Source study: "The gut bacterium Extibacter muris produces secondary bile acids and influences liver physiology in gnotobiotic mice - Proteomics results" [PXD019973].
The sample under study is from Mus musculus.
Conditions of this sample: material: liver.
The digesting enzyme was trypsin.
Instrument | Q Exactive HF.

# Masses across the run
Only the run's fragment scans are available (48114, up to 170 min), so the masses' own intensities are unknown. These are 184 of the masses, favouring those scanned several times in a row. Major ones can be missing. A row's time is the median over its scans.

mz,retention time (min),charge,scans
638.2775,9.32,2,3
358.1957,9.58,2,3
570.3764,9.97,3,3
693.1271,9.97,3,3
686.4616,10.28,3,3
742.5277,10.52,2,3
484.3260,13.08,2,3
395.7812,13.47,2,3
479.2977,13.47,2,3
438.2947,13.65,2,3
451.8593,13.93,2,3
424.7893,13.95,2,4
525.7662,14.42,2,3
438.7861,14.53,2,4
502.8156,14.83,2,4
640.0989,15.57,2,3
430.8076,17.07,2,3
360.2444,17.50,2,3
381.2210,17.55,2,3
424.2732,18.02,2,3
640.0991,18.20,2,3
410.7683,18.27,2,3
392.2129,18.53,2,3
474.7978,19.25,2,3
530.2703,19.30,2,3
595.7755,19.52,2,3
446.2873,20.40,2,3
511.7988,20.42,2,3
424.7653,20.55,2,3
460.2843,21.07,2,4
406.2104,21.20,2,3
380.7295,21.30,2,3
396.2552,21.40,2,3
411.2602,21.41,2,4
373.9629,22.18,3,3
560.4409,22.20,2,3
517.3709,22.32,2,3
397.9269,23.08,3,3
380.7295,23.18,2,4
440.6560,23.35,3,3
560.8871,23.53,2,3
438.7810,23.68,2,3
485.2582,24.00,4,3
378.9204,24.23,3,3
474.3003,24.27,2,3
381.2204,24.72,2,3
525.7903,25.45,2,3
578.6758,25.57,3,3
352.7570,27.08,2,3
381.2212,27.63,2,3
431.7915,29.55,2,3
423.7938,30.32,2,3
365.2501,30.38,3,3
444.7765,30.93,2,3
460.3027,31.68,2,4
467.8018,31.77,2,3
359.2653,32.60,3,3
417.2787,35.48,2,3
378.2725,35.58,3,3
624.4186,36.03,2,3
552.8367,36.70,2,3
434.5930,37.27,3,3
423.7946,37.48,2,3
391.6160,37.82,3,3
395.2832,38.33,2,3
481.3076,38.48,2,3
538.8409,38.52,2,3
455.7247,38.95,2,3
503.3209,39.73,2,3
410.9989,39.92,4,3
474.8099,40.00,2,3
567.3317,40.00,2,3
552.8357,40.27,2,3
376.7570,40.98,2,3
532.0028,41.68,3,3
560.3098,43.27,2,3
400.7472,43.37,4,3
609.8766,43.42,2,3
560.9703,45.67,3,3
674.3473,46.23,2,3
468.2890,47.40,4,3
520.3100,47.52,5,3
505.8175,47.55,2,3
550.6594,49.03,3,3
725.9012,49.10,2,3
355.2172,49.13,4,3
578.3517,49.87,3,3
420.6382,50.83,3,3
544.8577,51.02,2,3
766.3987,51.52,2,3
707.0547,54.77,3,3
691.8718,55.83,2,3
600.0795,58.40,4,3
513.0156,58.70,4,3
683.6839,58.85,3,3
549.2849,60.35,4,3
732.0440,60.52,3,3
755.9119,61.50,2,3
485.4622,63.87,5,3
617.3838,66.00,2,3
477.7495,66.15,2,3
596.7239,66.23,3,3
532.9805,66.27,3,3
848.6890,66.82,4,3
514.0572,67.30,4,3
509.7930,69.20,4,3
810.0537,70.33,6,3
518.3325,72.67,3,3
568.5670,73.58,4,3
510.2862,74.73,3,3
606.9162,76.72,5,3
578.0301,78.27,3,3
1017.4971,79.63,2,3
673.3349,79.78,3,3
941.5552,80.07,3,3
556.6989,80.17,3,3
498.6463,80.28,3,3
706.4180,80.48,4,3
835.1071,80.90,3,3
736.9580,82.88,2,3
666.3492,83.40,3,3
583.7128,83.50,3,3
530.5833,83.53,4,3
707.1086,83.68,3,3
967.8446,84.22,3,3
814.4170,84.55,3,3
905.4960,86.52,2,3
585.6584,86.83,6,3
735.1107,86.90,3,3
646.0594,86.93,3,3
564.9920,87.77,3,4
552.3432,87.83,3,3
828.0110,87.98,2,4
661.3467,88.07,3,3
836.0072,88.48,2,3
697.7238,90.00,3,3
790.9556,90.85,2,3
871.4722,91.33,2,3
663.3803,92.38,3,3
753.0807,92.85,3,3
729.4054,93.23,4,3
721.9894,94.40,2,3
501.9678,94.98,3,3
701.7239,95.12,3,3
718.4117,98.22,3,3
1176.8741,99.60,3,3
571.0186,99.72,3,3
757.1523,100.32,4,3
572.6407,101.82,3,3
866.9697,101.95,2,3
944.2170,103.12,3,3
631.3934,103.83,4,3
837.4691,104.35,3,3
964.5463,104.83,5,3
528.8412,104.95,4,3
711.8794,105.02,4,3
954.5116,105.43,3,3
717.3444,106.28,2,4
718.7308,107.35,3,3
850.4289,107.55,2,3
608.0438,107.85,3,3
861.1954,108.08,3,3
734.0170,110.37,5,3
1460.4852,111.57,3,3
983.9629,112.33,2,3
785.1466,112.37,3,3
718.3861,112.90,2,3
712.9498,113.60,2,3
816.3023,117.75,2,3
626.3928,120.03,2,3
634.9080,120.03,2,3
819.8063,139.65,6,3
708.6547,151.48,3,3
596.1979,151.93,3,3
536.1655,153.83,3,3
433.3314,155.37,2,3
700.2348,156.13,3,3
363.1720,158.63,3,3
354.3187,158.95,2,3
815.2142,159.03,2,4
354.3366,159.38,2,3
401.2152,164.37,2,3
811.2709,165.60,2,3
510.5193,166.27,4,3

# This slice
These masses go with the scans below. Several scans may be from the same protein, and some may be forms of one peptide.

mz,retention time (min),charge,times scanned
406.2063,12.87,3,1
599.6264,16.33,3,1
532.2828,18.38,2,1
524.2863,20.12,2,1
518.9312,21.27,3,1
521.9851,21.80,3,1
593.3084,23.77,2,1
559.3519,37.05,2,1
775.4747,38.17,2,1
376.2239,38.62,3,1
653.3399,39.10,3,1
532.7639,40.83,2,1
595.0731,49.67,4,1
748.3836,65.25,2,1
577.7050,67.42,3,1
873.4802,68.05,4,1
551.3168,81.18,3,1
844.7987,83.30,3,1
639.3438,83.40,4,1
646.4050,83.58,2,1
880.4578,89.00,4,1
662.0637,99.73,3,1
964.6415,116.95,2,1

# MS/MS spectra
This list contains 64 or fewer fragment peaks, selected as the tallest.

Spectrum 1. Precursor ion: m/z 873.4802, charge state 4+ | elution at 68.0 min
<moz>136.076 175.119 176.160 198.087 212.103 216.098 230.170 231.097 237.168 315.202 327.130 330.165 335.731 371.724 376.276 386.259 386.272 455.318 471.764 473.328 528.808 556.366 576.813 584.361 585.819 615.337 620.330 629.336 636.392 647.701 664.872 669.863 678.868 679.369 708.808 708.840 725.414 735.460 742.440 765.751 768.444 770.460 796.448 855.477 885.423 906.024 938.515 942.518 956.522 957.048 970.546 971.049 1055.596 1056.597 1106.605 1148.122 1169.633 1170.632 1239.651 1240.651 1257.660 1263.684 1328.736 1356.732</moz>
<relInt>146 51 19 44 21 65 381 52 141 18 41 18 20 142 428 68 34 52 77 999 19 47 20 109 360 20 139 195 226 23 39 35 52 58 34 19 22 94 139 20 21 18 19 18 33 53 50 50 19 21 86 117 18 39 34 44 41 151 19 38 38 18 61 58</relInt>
Explained peaks:
y1 +K(+229.16) 376.28
y2 +P 473.33
y2 2+ 237.17
y3 +Y 636.39
y4 +V 735.46
b1 +(+229.16)-R 386.27
b4 +LQD 742.44
b4 2+ 371.72
b6 +AE 942.52
b6 2+ 471.76
b7 +L 1055.60
b8 +D 1170.63
b8 2+ 585.82
b9 +S 1257.66
b9 2+ 629.34
b10 +V 1356.73
b10 2+ 678.87
b12 2+ +PK(+229.16) 906.02
b13 2+ +E 970.55
y2-H2O 455.32
b4-NH3 725.41
b5-NH3 796.45
b8-H2O 2+ 576.81
b9-H2O 1239.65
b9-H2O 2+ 620.33
b10-H2O 2+ 669.86
b17-NH3 2+ 1148.12
a10 1328.74
NT-H2O internal 198.09
NT internal 216.10
TE internal 231.10
TEV internal 330.17
PK(+229.16)E internal 584.36
PK(+229.16)EPS internal 768.44
PK(+229.16)EPSS internal 855.48
immonium Y 136.08
intact tag 230.17
b10 2+ M+1 679.37
b13 2+ M+1 971.05
b7 M+1 1056.60
b9-H2O M+1 1240.65
Putative IDs:
1. (+229.16)-RLQDAELDSVPK(+229.16)EPSSTVNTEVYPK(+229.16) isolated at M+1	tentative, 60%
2. (+229.16)-RLQDAELDSVPK(+229.16)EPSSTVN(+0.98)TEVYPK(+229.16)	doubtful, 35%
A deamidated peptide is hard to tell from a heavier isotope of the unmodified one.

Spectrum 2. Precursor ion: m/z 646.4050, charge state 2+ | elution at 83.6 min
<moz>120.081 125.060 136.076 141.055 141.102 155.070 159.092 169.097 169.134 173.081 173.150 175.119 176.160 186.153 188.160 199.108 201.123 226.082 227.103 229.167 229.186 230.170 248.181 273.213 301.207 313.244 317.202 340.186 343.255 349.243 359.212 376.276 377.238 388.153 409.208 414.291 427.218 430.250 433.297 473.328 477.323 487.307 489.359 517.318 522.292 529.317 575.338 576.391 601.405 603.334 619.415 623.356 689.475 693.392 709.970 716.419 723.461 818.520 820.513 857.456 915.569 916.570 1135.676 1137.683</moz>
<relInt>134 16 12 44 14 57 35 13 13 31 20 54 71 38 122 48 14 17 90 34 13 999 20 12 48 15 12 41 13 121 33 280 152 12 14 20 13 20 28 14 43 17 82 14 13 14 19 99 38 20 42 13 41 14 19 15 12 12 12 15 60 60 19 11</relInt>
Explained peaks:
y1 +K(+229.16) 376.28
y2 +L 489.36
y3 +S 576.39
y4 +L 689.48
y5 +E 818.52
y6 +P 915.57
b1 +(+229.16)-F 377.24
b3 +PE 603.33
b4 +L 716.42
a1 349.24
a3 575.34
PEL internal 340.19
PELS internal 427.22
immonium F 120.08
intact tag 230.17
y6 M+1 916.57
Putative IDs:
1. (+229.16)-FPELSLK(+229.16)	confident, 99%

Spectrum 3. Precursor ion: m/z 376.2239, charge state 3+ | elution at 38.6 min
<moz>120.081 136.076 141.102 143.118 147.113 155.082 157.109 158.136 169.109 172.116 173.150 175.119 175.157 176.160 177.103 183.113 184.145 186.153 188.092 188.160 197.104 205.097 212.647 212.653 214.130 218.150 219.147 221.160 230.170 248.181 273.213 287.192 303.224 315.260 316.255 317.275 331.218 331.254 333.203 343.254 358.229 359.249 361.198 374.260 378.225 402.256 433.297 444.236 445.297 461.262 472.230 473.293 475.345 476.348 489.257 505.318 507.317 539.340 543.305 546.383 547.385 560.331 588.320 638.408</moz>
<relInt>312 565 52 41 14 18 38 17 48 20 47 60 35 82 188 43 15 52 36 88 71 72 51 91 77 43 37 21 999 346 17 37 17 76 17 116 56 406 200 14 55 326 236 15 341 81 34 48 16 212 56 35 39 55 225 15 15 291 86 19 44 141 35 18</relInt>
Explained peaks:
y2 +YK(+229.16) 539.34
y3 +V 638.41
b2 +RG 214.13
b3 +F 361.20
b4 +Q 489.26
b5 +V 588.32
y1-NH3 359.25
b2-NH3 197.10
b4-NH3 472.23
a3 333.20
a4 461.26
a5 560.33
immonium F 120.08
immonium Y 136.08
intact tag 230.17
Putative IDs:
1. RGFQVYK(+229.16)	fairly confident, 85%

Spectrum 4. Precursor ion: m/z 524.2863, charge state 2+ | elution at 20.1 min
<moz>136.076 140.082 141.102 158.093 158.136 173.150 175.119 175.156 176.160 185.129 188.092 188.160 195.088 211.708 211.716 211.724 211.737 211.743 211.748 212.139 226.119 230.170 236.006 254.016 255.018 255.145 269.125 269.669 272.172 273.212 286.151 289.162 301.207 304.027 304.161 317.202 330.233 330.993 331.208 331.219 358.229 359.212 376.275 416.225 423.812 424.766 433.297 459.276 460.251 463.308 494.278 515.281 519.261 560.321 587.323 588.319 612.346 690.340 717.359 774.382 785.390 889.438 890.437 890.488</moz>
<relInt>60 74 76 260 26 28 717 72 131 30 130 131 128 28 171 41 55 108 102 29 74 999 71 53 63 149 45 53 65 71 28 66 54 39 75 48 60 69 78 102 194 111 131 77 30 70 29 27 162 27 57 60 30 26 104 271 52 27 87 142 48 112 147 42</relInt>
Explained peaks:
y1 +R 175.12
y3 +GV 331.21
y4 +E 460.25
y6 +TE 690.34
b1 +(+229.16)-Q 358.23
b2 +T 459.28
b3 +E 588.32
b4 +E 717.36
b5 +G 774.38
y1-NH3 158.09
a1 330.23
a3 560.32
prec-H2O 2+ 515.28
intact tag 230.17
Putative IDs:
1. (+229.16)-QTEEGVR	fairly confident, 95%

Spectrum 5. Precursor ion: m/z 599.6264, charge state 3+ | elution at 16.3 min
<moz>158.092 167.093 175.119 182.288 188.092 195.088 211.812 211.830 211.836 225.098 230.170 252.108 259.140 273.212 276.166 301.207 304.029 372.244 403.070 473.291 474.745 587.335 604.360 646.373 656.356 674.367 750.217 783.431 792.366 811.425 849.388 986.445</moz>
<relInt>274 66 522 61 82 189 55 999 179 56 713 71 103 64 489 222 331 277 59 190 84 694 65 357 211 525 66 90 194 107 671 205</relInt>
Explained peaks:
y1 +R 175.12
y2 +T 276.17
y8 792.37
y9 +G 849.39
y10 +H 986.45
b1 +(+229.16)-A 301.21
b2 +A 372.24
b3 +T 473.29
b4 +N 587.34
b5 +S 674.37
b6 +H 811.43
b7 2+ +H 474.75
y1-NH3 158.09
y2-NH3 259.14
b5-H2O 656.36
a1 273.21
a5 646.37
a6 783.43
HG-CO internal 167.09
HG internal 195.09
SH internal 225.10
HGG internal 252.11
intact tag 230.17
Putative IDs:
1. (+229.16)-AATNSHHGGAGAMETR	confident, 99%

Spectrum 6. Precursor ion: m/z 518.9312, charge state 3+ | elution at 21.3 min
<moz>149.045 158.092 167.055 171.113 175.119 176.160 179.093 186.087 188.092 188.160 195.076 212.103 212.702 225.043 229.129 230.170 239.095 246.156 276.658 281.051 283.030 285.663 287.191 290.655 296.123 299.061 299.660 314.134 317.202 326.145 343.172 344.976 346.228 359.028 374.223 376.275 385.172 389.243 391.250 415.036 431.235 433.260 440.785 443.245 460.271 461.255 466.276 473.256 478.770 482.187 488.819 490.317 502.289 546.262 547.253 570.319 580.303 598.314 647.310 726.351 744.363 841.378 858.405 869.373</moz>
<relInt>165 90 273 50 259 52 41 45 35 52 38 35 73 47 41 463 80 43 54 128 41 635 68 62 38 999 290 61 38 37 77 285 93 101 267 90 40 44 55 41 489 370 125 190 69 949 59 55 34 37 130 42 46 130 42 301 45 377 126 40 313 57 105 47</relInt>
Explained peaks:
y1 +R 175.12
y2 +A 246.16
y4 +AN 431.24
y5 +D 546.26
y6 +T 647.31
y7 +P 744.36
y8 +N 858.41
b1 +(+229.16)-G 287.19
b2 +S 374.22
b3 +S 461.26
b4 +H 598.31
b4 2+ 299.66
y1-NH3 158.09
y2-NH3 229.13
y3-NH3 343.17
y7-H2O 726.35
y8-NH3 841.38
b3-H2O 443.25
b4-H2O 580.30
b4-H2O 2+ 290.66
a2 346.23
a3 433.26
a4 570.32
AN internal 186.09
NP internal 212.10
PTD-H2O internal 296.12
PTD internal 314.13
PTDA internal 385.17
intact tag 230.17
Putative IDs:
1. (+229.16)-GSSHVNPTDANAR	confident, 99%

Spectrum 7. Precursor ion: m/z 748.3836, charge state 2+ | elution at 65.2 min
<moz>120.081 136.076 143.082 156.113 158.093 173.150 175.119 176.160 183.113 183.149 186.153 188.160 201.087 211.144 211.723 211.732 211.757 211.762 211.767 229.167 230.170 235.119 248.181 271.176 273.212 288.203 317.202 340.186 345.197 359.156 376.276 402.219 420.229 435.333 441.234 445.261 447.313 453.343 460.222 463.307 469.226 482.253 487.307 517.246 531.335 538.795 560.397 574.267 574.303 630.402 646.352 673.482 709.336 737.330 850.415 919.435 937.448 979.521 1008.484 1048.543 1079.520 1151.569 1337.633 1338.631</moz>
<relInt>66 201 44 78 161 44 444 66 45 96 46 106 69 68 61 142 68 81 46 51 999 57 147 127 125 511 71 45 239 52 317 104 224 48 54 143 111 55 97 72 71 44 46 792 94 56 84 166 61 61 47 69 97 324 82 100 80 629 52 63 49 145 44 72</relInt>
Explained peaks:
y1 +R 175.12
y2 +L 288.20
y6 646.35
y9 +GYI 979.52
y11 +GN(+0.98) 1151.57
b1 +(+229.16)-D 345.20
b2 +G 402.22
b3 +N(+0.98) 517.25
b4 +G 574.27
b5 +Y 737.33
b6 +I 850.42
b7 +S 937.45
b8 +A 1008.48
b9 +A 1079.52
y1-NH3 158.09
y2-NH3 271.18
b7-H2O 919.44
a1 317.20
a5 709.34
AA internal 143.08
AE internal 201.09
SAAE internal 359.16
immonium Y 136.08
intact tag 230.17
Putative IDs:
1. (+229.16)-DGN(+0.98)GYISAAELR	confident, 99%

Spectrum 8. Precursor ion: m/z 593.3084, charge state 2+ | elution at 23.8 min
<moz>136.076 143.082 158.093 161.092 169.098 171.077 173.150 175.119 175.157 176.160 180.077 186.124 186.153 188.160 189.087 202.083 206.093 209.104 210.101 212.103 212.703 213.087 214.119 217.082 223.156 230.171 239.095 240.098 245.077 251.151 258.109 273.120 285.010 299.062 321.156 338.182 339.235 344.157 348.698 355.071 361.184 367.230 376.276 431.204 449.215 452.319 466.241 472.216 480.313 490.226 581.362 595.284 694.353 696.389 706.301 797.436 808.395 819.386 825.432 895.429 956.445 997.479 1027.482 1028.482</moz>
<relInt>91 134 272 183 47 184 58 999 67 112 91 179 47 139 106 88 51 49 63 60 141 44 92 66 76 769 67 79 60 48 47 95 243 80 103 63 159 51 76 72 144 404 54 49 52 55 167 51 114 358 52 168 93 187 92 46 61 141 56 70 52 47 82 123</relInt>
Explained peaks:
y1 +R 175.12
y3 +AD 361.18
y4 +E 490.23
y6 +TD 706.30
y7 +I 819.39
b1 +(+229.16)-H 367.23
b2 +I 480.31
b3 +T 581.36
b4 +D 696.39
b4 2+ 348.70
b5 +E 825.43
y1-NH3 158.09
y2-NH3 273.12
y3-NH3 344.16
y4-H2O 472.22
a1 339.24
a2 452.32
a5 797.44
TD-CO internal 189.09
TD internal 217.08
DE internal 245.08
intact tag 230.17
Putative IDs:
1. (+229.16)-HITDEADR	confident, 99%

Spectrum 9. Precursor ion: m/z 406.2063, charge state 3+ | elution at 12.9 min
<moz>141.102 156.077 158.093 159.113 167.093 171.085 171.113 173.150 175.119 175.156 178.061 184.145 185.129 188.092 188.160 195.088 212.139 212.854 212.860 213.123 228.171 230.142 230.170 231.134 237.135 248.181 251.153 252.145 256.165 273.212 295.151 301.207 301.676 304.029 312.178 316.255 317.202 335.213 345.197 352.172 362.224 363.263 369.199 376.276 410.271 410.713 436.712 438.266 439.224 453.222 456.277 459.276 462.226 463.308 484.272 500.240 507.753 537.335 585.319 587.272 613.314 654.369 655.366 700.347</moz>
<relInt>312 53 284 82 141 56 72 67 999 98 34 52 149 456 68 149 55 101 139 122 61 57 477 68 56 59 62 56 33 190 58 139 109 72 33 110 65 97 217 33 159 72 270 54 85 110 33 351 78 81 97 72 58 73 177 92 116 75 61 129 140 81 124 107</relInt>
Explained peaks:
y1 +R 175.12
y2 +H 312.18
y3 +G 369.20
y4 +M 500.24
y5 +S 587.27
y7 2+ +RE 436.71
b1 +(+229.16)-D 345.20
b2 2+ +R 251.15
b6 2+ 453.22
y1-NH3 158.09
y2-NH3 295.15
y3-NH3 352.17
b2-NH3 484.27
b3-NH3 613.31
b4-NH3 700.35
a1 317.20
intact tag 230.17
Putative IDs:
1. (+229.16)-DRESMGHR	confident, 99%

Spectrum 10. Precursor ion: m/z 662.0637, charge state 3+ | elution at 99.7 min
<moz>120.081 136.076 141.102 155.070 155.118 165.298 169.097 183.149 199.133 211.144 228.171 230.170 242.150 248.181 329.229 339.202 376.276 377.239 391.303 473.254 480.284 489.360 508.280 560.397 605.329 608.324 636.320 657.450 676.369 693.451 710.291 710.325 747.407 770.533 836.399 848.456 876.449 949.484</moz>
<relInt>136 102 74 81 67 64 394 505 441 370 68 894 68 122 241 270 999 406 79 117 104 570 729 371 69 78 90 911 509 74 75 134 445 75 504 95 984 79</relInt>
Explained peaks:
y1 +K(+229.16) 376.28
y2 +I 489.36
y3 +A 560.40
y4 +P 657.45
y4 2+ 329.23
y5 +L 770.53
b1 +(+229.16)-F 377.24
b2 +M 508.28
b3 +P 605.33
b4 +A 676.37
b5 +A 747.41
b6 +E 876.45
a2 480.28
a6 848.46
PA-CO internal 141.10
PA internal 169.10
PL-CO internal 183.15
PL internal 211.14
LQ internal 242.15
PLQ internal 339.20
immonium F 120.08
intact tag 230.17
Putative IDs:
1. (+229.16)-FMPAAEPLQLPAIK(+229.16)	confident, 99%

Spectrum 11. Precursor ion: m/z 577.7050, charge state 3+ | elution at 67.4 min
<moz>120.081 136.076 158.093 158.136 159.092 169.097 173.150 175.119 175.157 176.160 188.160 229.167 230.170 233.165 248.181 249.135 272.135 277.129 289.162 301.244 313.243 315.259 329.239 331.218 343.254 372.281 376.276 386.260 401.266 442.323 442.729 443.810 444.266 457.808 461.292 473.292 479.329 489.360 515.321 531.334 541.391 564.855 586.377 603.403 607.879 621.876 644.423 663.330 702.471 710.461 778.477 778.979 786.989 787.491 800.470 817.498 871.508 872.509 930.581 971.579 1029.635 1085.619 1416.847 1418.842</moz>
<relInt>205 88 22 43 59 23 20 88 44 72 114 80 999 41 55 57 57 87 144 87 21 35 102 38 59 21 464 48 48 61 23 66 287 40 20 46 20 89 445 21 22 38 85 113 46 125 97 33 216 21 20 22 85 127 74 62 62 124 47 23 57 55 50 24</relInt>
Explained peaks:
y1 +K(+229.16) 376.28
y2 +I 489.36
y3 +N 603.40
y4 +V 702.47
y5 +D 817.50
y6 +L 930.58
y7 2+ +K(+229.16) 644.42
b1 +(+229.16)-V 329.24
b2 +D 444.27
b3 2+ +K(+229.16) 401.27
b4 2+ +L 457.81
b5 +D 1029.64
b5 2+ 515.32
b6 2+ +V 564.86
b7 2+ +N 621.88
y3-NH3 586.38
y5-NH3 800.47
a1 301.24
DK(+229.16) internal 473.29
intact tag 230.17
Putative IDs:
1. (+229.16)-VDK(+229.16)LDVNIK(+229.16)	confident, 99%

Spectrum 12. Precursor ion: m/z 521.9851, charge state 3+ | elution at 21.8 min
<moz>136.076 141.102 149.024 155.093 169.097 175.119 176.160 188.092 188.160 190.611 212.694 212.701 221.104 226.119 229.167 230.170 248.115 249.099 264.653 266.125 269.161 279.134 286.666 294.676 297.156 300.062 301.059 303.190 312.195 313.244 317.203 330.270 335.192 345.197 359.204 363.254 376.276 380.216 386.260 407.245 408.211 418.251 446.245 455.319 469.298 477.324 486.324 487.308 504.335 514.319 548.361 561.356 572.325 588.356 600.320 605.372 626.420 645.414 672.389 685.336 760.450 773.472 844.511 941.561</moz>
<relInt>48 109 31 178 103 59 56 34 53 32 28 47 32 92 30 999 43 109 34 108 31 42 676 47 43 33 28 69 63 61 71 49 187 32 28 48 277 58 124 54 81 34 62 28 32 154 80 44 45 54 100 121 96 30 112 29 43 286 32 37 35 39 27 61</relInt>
Explained peaks:
y1 +K(+229.16) 376.28
y2 +T 477.32
y3 +A 548.36
y4 +P 645.41
y6 +GA 773.47
y7 +A 844.51
y8 +P 941.56
b2 +HQ 266.13
b3 2+ +K(+229.16) 312.20
b2-H2O 248.12
b2-NH3 249.10
b3-H2O 605.37
b3-H2O 2+ 303.19
PAG internal 226.12
PAGA internal 297.16
intact tag 230.17
Putative IDs:
1. HQK(+229.16)PAGAPATK(+229.16)	confident, 99%

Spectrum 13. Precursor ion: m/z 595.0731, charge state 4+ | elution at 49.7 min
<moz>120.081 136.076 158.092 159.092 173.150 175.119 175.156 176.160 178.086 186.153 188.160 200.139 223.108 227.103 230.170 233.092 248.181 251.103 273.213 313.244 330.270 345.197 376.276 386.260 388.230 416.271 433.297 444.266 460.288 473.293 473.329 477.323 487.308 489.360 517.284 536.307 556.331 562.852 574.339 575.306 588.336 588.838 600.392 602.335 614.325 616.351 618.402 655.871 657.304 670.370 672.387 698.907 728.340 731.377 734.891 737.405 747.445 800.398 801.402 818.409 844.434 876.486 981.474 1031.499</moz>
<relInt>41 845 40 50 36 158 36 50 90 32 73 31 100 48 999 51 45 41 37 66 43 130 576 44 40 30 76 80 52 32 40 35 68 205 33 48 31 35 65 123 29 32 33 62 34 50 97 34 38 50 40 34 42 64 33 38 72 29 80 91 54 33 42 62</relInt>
Explained peaks:
y1 +K(+229.16) 376.28
y2 +I 489.36
y3 +E 618.40
y4 +E 747.45
y5 +E 876.49
y7 2+ +K(+229.16)Y 698.91
b2 +YS 251.10
b4 +EK(+229.16) 737.41
b6 +ED 981.47
y3-H2O 600.39
b2-H2O 233.09
a2 223.11
SEK(+229.16)-H2O internal 556.33
SEK(+229.16) internal 574.34
K(+229.16)ED internal 602.34
EK(+229.16)E internal 616.35
EK(+229.16)ED internal 731.38
immonium Y 136.08
intact tag 230.17
Putative IDs:
1. YSEK(+229.16)EDK(+229.16)YEEEIK(+229.16)	confident, 99%

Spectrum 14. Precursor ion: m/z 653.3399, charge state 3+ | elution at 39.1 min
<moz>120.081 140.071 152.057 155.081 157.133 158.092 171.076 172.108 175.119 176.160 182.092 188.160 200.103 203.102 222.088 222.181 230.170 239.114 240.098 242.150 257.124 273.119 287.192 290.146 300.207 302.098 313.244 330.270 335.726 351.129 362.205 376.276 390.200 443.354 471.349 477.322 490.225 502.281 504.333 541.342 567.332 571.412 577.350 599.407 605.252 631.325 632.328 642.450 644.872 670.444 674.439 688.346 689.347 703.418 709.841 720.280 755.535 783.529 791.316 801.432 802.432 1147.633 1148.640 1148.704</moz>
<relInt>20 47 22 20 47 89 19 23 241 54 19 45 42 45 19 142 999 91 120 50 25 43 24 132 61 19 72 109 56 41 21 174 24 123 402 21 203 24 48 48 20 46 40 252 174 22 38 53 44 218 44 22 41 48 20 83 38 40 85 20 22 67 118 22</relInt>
Explained peaks:
y1 +R 175.12
y2 +D 290.15
y4 +AE 490.23
y5 +D 605.25
y6 +D 720.28
y7 +A 791.32
b2 +K(+229.16)I 471.35
b3 +Q 599.41
b3 2+ 300.21
b4 +A 670.44
b4 2+ 335.73
b5 +L 783.53
y1-NH3 158.09
y2-NH3 273.12
a1 330.27
a2 443.35
a3 571.41
a4 642.45
a5 755.54
QA-CO internal 172.11
QA internal 200.10
IQ internal 242.15
QQ internal 257.12
ADD internal 302.10
intact tag 230.17
Putative IDs:
1. K(+229.16)IQALQQQADDAEDR	fairly confident, 90%
2. (+229.16)-KIQALQQQADDAEDR	doubtful, 5%
Positional isomers that this scan does not fully resolve.

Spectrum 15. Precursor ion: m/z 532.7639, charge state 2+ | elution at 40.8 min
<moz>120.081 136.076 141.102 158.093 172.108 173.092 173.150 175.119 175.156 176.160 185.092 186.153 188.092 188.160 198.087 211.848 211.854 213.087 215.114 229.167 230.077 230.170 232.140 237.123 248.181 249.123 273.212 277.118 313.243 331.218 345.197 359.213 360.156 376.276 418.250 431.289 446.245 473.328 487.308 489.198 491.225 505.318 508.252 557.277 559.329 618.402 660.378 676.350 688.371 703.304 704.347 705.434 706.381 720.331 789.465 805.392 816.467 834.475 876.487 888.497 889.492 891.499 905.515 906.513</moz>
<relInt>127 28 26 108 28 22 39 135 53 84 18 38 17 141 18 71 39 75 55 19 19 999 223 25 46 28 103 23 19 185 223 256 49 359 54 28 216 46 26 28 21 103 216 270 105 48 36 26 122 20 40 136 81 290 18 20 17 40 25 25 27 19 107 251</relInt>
Explained peaks:
y1 +R 175.12
y2 +G 232.14
y4 +FE 508.25
y6 +PD 720.33
b1 +(+229.16)-D 345.20
b3 +PD 557.28
b4 +F 704.35
y1-NH3 158.09
y2-NH3 215.11
y4-NH3 491.23
y6-NH3 703.30
a4 676.35
PDF internal 360.16
PDFE internal 489.20
immonium F 120.08
intact tag 230.17
Putative IDs:
1. (+229.16)-DPDFEGR	confident, 98%

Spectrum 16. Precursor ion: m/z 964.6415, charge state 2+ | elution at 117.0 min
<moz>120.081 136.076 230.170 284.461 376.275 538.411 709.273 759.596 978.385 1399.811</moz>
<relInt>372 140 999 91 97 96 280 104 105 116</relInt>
Explained peaks: -
Putative IDs: none found

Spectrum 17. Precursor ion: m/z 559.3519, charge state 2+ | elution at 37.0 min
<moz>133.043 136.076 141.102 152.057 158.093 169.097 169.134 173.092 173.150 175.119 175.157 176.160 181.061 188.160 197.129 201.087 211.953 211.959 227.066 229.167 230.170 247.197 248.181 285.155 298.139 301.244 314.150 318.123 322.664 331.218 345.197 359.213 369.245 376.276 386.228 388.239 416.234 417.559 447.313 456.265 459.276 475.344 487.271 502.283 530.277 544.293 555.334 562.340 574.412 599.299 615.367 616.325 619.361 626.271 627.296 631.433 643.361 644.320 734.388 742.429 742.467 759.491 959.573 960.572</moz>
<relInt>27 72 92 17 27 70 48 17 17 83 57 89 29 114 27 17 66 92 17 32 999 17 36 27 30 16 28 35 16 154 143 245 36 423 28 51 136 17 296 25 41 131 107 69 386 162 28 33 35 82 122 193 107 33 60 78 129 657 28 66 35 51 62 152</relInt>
Explained peaks: -
Putative IDs: no confident match

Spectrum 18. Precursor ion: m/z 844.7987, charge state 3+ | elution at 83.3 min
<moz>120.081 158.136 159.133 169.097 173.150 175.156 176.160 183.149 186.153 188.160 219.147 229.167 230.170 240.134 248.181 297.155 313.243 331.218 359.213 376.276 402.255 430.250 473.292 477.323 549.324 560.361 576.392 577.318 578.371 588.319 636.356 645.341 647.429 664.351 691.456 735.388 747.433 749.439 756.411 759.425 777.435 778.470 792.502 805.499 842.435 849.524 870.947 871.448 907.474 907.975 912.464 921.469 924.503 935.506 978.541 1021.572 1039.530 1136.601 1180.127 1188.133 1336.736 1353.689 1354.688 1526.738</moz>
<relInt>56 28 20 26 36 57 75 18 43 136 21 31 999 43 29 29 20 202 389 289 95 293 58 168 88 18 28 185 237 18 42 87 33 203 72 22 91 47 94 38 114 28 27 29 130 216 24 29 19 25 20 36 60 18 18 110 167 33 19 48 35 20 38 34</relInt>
Explained peaks:
y1 +K(+229.16) 376.28
y2 +T 477.32
y3 +T 578.37
y4 +I 691.46
y5 +T 792.50
y6 +G 849.52
y8 +GD 1021.57
y9 +D 1136.60
y10 2+ +K(+229.16) 747.43
y14 2+ 978.54
b1 +(+229.16)-E 359.21
b2 +A 430.25
b3 +F 577.32
b4 +S 664.35
b5 +L 777.44
b6 +F 924.50
b7 +D 1039.53
b9 2+ +K(+229.16)D 756.41
b11 2+ +GD 842.44
b12 2+ +G 870.95
b13 2+ +T 921.47
y3-H2O 560.36
b5-H2O 759.43
b13-H2O 2+ 912.46
a1 331.22
a2 402.26
a3 549.32
a4 636.36
a5 749.44
DK(+229.16) internal 473.29
DK(+229.16)D internal 588.32
DK(+229.16)DG internal 645.34
FDK(+229.16)D internal 735.39
immonium F 120.08
intact tag 230.17
b12 2+ M+1 871.45
Putative IDs:
1. (+229.16)-EAFSLFDK(+229.16)DGDGTITTK(+229.16)	confident, 99%

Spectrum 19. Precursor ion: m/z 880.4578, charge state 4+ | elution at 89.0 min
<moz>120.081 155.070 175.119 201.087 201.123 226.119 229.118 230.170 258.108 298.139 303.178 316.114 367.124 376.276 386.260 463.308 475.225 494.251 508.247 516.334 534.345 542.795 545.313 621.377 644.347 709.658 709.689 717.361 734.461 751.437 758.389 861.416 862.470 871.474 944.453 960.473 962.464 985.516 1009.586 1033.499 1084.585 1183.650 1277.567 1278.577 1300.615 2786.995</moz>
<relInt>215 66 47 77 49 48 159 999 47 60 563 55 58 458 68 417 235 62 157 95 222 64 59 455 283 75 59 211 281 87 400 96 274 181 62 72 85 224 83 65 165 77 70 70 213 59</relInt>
Explained peaks:
y1 +R 175.12
y2 +Q 303.18
y4 +GD 475.23
y9 960.47
y12 +PQD 1300.62
b3 +(+229.16)-DLS 545.31
b5 +GD 717.36
b7 +SG 861.42
b8 +T 962.46
b9 +A 1033.50
b11 +ED 1277.57
b8-H2O 944.45
AED internal 316.11
SAK(+229.16) internal 516.33
intact tag 230.17
b11 M+1 1278.58
Putative IDs:
1. (+229.16)-DLSGDSGTAEDLSLLSAK(+229.16)PQDVGTLDGDQR	fairly confident, 90%

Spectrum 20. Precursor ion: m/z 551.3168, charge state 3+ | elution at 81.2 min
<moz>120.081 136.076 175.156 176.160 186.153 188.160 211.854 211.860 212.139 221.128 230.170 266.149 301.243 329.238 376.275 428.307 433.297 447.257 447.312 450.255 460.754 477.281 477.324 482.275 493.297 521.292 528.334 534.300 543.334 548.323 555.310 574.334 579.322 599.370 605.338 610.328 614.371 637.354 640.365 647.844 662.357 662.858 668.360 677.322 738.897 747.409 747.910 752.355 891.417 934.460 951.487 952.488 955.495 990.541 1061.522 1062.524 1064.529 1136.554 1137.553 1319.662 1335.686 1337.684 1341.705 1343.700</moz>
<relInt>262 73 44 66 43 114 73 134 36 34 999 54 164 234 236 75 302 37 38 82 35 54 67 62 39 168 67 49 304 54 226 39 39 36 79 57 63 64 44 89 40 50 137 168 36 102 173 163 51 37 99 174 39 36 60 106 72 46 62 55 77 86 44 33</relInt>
Explained peaks:
y1 +K(+229.16) 376.28
y2 +G 433.30
y3 +D 548.32
y11 2+ 662.36
b1 +(+229.16)-V 329.24
b2 +V 428.31
y3-NH3 2+ 266.15
a1 301.24
VSIF internal 447.26
immonium F 120.08
intact tag 230.17
y11 2+ M+1 662.86
Putative IDs:
1. (+229.16)-VVSIFGNTGDGK(+229.16)	confident, 98%

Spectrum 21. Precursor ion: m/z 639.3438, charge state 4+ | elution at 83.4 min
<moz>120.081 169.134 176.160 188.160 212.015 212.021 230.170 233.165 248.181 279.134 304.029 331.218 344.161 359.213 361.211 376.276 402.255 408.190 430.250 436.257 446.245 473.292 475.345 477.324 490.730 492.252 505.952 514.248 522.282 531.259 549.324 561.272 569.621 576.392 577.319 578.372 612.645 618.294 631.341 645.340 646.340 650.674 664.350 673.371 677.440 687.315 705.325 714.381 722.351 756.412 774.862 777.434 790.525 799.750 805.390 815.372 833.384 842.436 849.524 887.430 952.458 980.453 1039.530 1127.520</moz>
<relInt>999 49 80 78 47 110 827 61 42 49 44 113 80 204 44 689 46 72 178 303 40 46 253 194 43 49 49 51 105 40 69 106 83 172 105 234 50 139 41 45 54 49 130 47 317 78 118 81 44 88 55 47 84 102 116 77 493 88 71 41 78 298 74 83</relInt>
Explained peaks: -
Putative IDs: no confident match

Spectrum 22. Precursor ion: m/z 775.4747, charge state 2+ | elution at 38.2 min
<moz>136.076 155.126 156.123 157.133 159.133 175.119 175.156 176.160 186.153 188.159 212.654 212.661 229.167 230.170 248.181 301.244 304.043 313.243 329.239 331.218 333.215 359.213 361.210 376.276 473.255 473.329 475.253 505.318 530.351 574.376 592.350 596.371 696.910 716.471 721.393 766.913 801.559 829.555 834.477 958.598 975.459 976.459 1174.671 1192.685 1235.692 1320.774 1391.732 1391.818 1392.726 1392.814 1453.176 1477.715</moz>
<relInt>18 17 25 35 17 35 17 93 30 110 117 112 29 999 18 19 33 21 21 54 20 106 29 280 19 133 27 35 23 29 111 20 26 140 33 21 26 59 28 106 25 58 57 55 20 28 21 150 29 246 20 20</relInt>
Explained peaks:
y1 +K(+229.16) 376.28
y2 +E 505.32
y3 +S 592.35
y4 +E 721.39
y5 +I 834.48
y6 2+ +K(+229.16) 596.37
b1 +(+229.16)-E 359.21
b2 +K(+229.16) 716.47
b3 +I 829.56
b4 +E 958.60
b6 +SE 1174.67
a1 331.22
a3 801.56
intact tag 230.17
Putative IDs:
1. (+229.16)-EK(+229.16)IESEK(+229.16)	confident, 99%

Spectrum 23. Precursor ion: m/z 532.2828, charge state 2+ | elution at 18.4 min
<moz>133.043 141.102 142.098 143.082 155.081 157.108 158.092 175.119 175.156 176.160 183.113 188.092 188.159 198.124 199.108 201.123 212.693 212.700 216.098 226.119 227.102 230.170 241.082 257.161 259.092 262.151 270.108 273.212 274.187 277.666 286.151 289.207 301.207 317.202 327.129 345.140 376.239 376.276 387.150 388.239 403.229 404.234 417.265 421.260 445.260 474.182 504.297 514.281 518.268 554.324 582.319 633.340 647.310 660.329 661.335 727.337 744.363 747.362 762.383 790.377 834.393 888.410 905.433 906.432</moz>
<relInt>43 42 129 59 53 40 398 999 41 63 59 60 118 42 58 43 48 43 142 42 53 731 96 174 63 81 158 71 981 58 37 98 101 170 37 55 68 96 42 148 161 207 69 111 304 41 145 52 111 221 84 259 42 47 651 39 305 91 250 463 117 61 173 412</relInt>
Explained peaks:
y1 +R 175.12
y2 +V 274.19
y3 +E 403.23
y5 +QE 660.33
y6 +S 747.36
b1 +(+229.16)-S 317.20
b2 +S 404.23
b4 +QE 661.34
b5 +E 790.38
y1-H2O 157.11
y1-NH3 158.09
y2-NH3 257.16
b3-H2O 514.28
a1 289.21
a2 376.24
a3 504.30
a4 633.34
a5 762.38
SQ internal 216.10
EE-H2O internal 241.08
EE internal 259.09
SQE-H2O internal 327.13
SQE internal 345.14
QEE internal 387.15
SQEE internal 474.18
intact tag 230.17
Putative IDs:
1. (+229.16)-SSQEEVR	confident, 98%
Probably co-isolated: (+229.16)-ASGHPGDPESQQR [z=3] - b2 388.24, b3 445.26, y4 518.27, b4 582.32, y5 647.31, y6 744.36

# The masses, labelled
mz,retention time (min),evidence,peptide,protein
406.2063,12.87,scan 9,(+229.16)-DRESMGHR,Hnrnpf
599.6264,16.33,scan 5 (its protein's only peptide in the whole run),(+229.16)-AATNSHHGGAGAMETR,Bad (rests on one peptide)
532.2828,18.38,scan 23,(+229.16)-SSQEEVR,Hnrnpf (or a close relative)
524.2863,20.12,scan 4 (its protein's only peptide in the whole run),(+229.16)-QTEEGVR,Erh (rests on one peptide)
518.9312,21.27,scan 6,(+229.16)-GSSHVNPTDANAR,Pigr
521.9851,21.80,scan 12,HQK(+229.16)PAGAPATK(+229.16),Srp72
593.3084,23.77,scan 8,(+229.16)-HITDEADR,Tpm4
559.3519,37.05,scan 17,not assigned,-
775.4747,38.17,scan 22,(+229.16)-EK(+229.16)IESEK(+229.16),Rad23b (or a close relative)
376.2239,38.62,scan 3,RGFQVYK(+229.16),Cyc1
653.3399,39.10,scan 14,K(+229.16)IQALQQQADDAEDR (site uncertain),Tpm4
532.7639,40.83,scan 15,(+229.16)-DPDFEGR,Pigr
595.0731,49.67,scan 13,YSEK(+229.16)EDK(+229.16)YEEEIK(+229.16),Tpm4
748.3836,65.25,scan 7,(+229.16)-DGN(+0.98)GYISAAELR,Calm1
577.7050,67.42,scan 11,(+229.16)-VDK(+229.16)LDVNIK(+229.16),Snap29
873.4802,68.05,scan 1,(+229.16)-RLQDAELDSVPK(+229.16)EPSSTVNTEVYPK(+229.16) isolated at M+1 (uncertain),Snap29
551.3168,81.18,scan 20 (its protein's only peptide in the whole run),(+229.16)-VVSIFGNTGDGK(+229.16),Zfyve1 (rests on one peptide)
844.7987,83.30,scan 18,(+229.16)-EAFSLFDK(+229.16)DGDGTITTK(+229.16),Calm1
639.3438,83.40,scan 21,not assigned,-
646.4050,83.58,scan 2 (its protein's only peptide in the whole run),(+229.16)-FPELSLK(+229.16),Nit1 (rests on one peptide)
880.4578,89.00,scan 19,(+229.16)-DLSGDSGTAEDLSLLSAK(+229.16)PQDVGTLDGDQR,Ogfr
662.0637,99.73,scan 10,(+229.16)-FMPAAEPLQLPAIK(+229.16),Gc
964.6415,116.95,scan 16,not assigned,-

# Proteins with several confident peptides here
- Scans 1 and 11: 2 peptides of Synaptosomal-associated protein 29 (Snap29, Q9ERB0). These scans cover residues 169-193 and 243-251 of its 260 residues.
- Scans 6 and 15: 2 peptides of Polymeric immunoglobulin receptor (Pigr, O70570). These scans cover residues 289-295 and 570-582 of its 771 residues.
- Scans 7 and 18: 2 peptides of Calmodulin-1 (Calm1, P0DP26). These scans cover residues 15-31 and 96-107 of its 149 residues.
- Scans 8, 13 and 14: 3 peptides of Tropomyosin alpha-4 chain (Tpm4, Q6IRU2). These scans cover residues 13-27, 117-124 and 178-190 of its 248 residues.
- Scans 9 and 23: 2 peptides of Heterogeneous nuclear ribonucleoprotein F (Hnrnpf, Q9Z2X1). These scans cover residues 74-81 and 186-192 of its 415 residues. 1 of the peptides could also come from a close relative.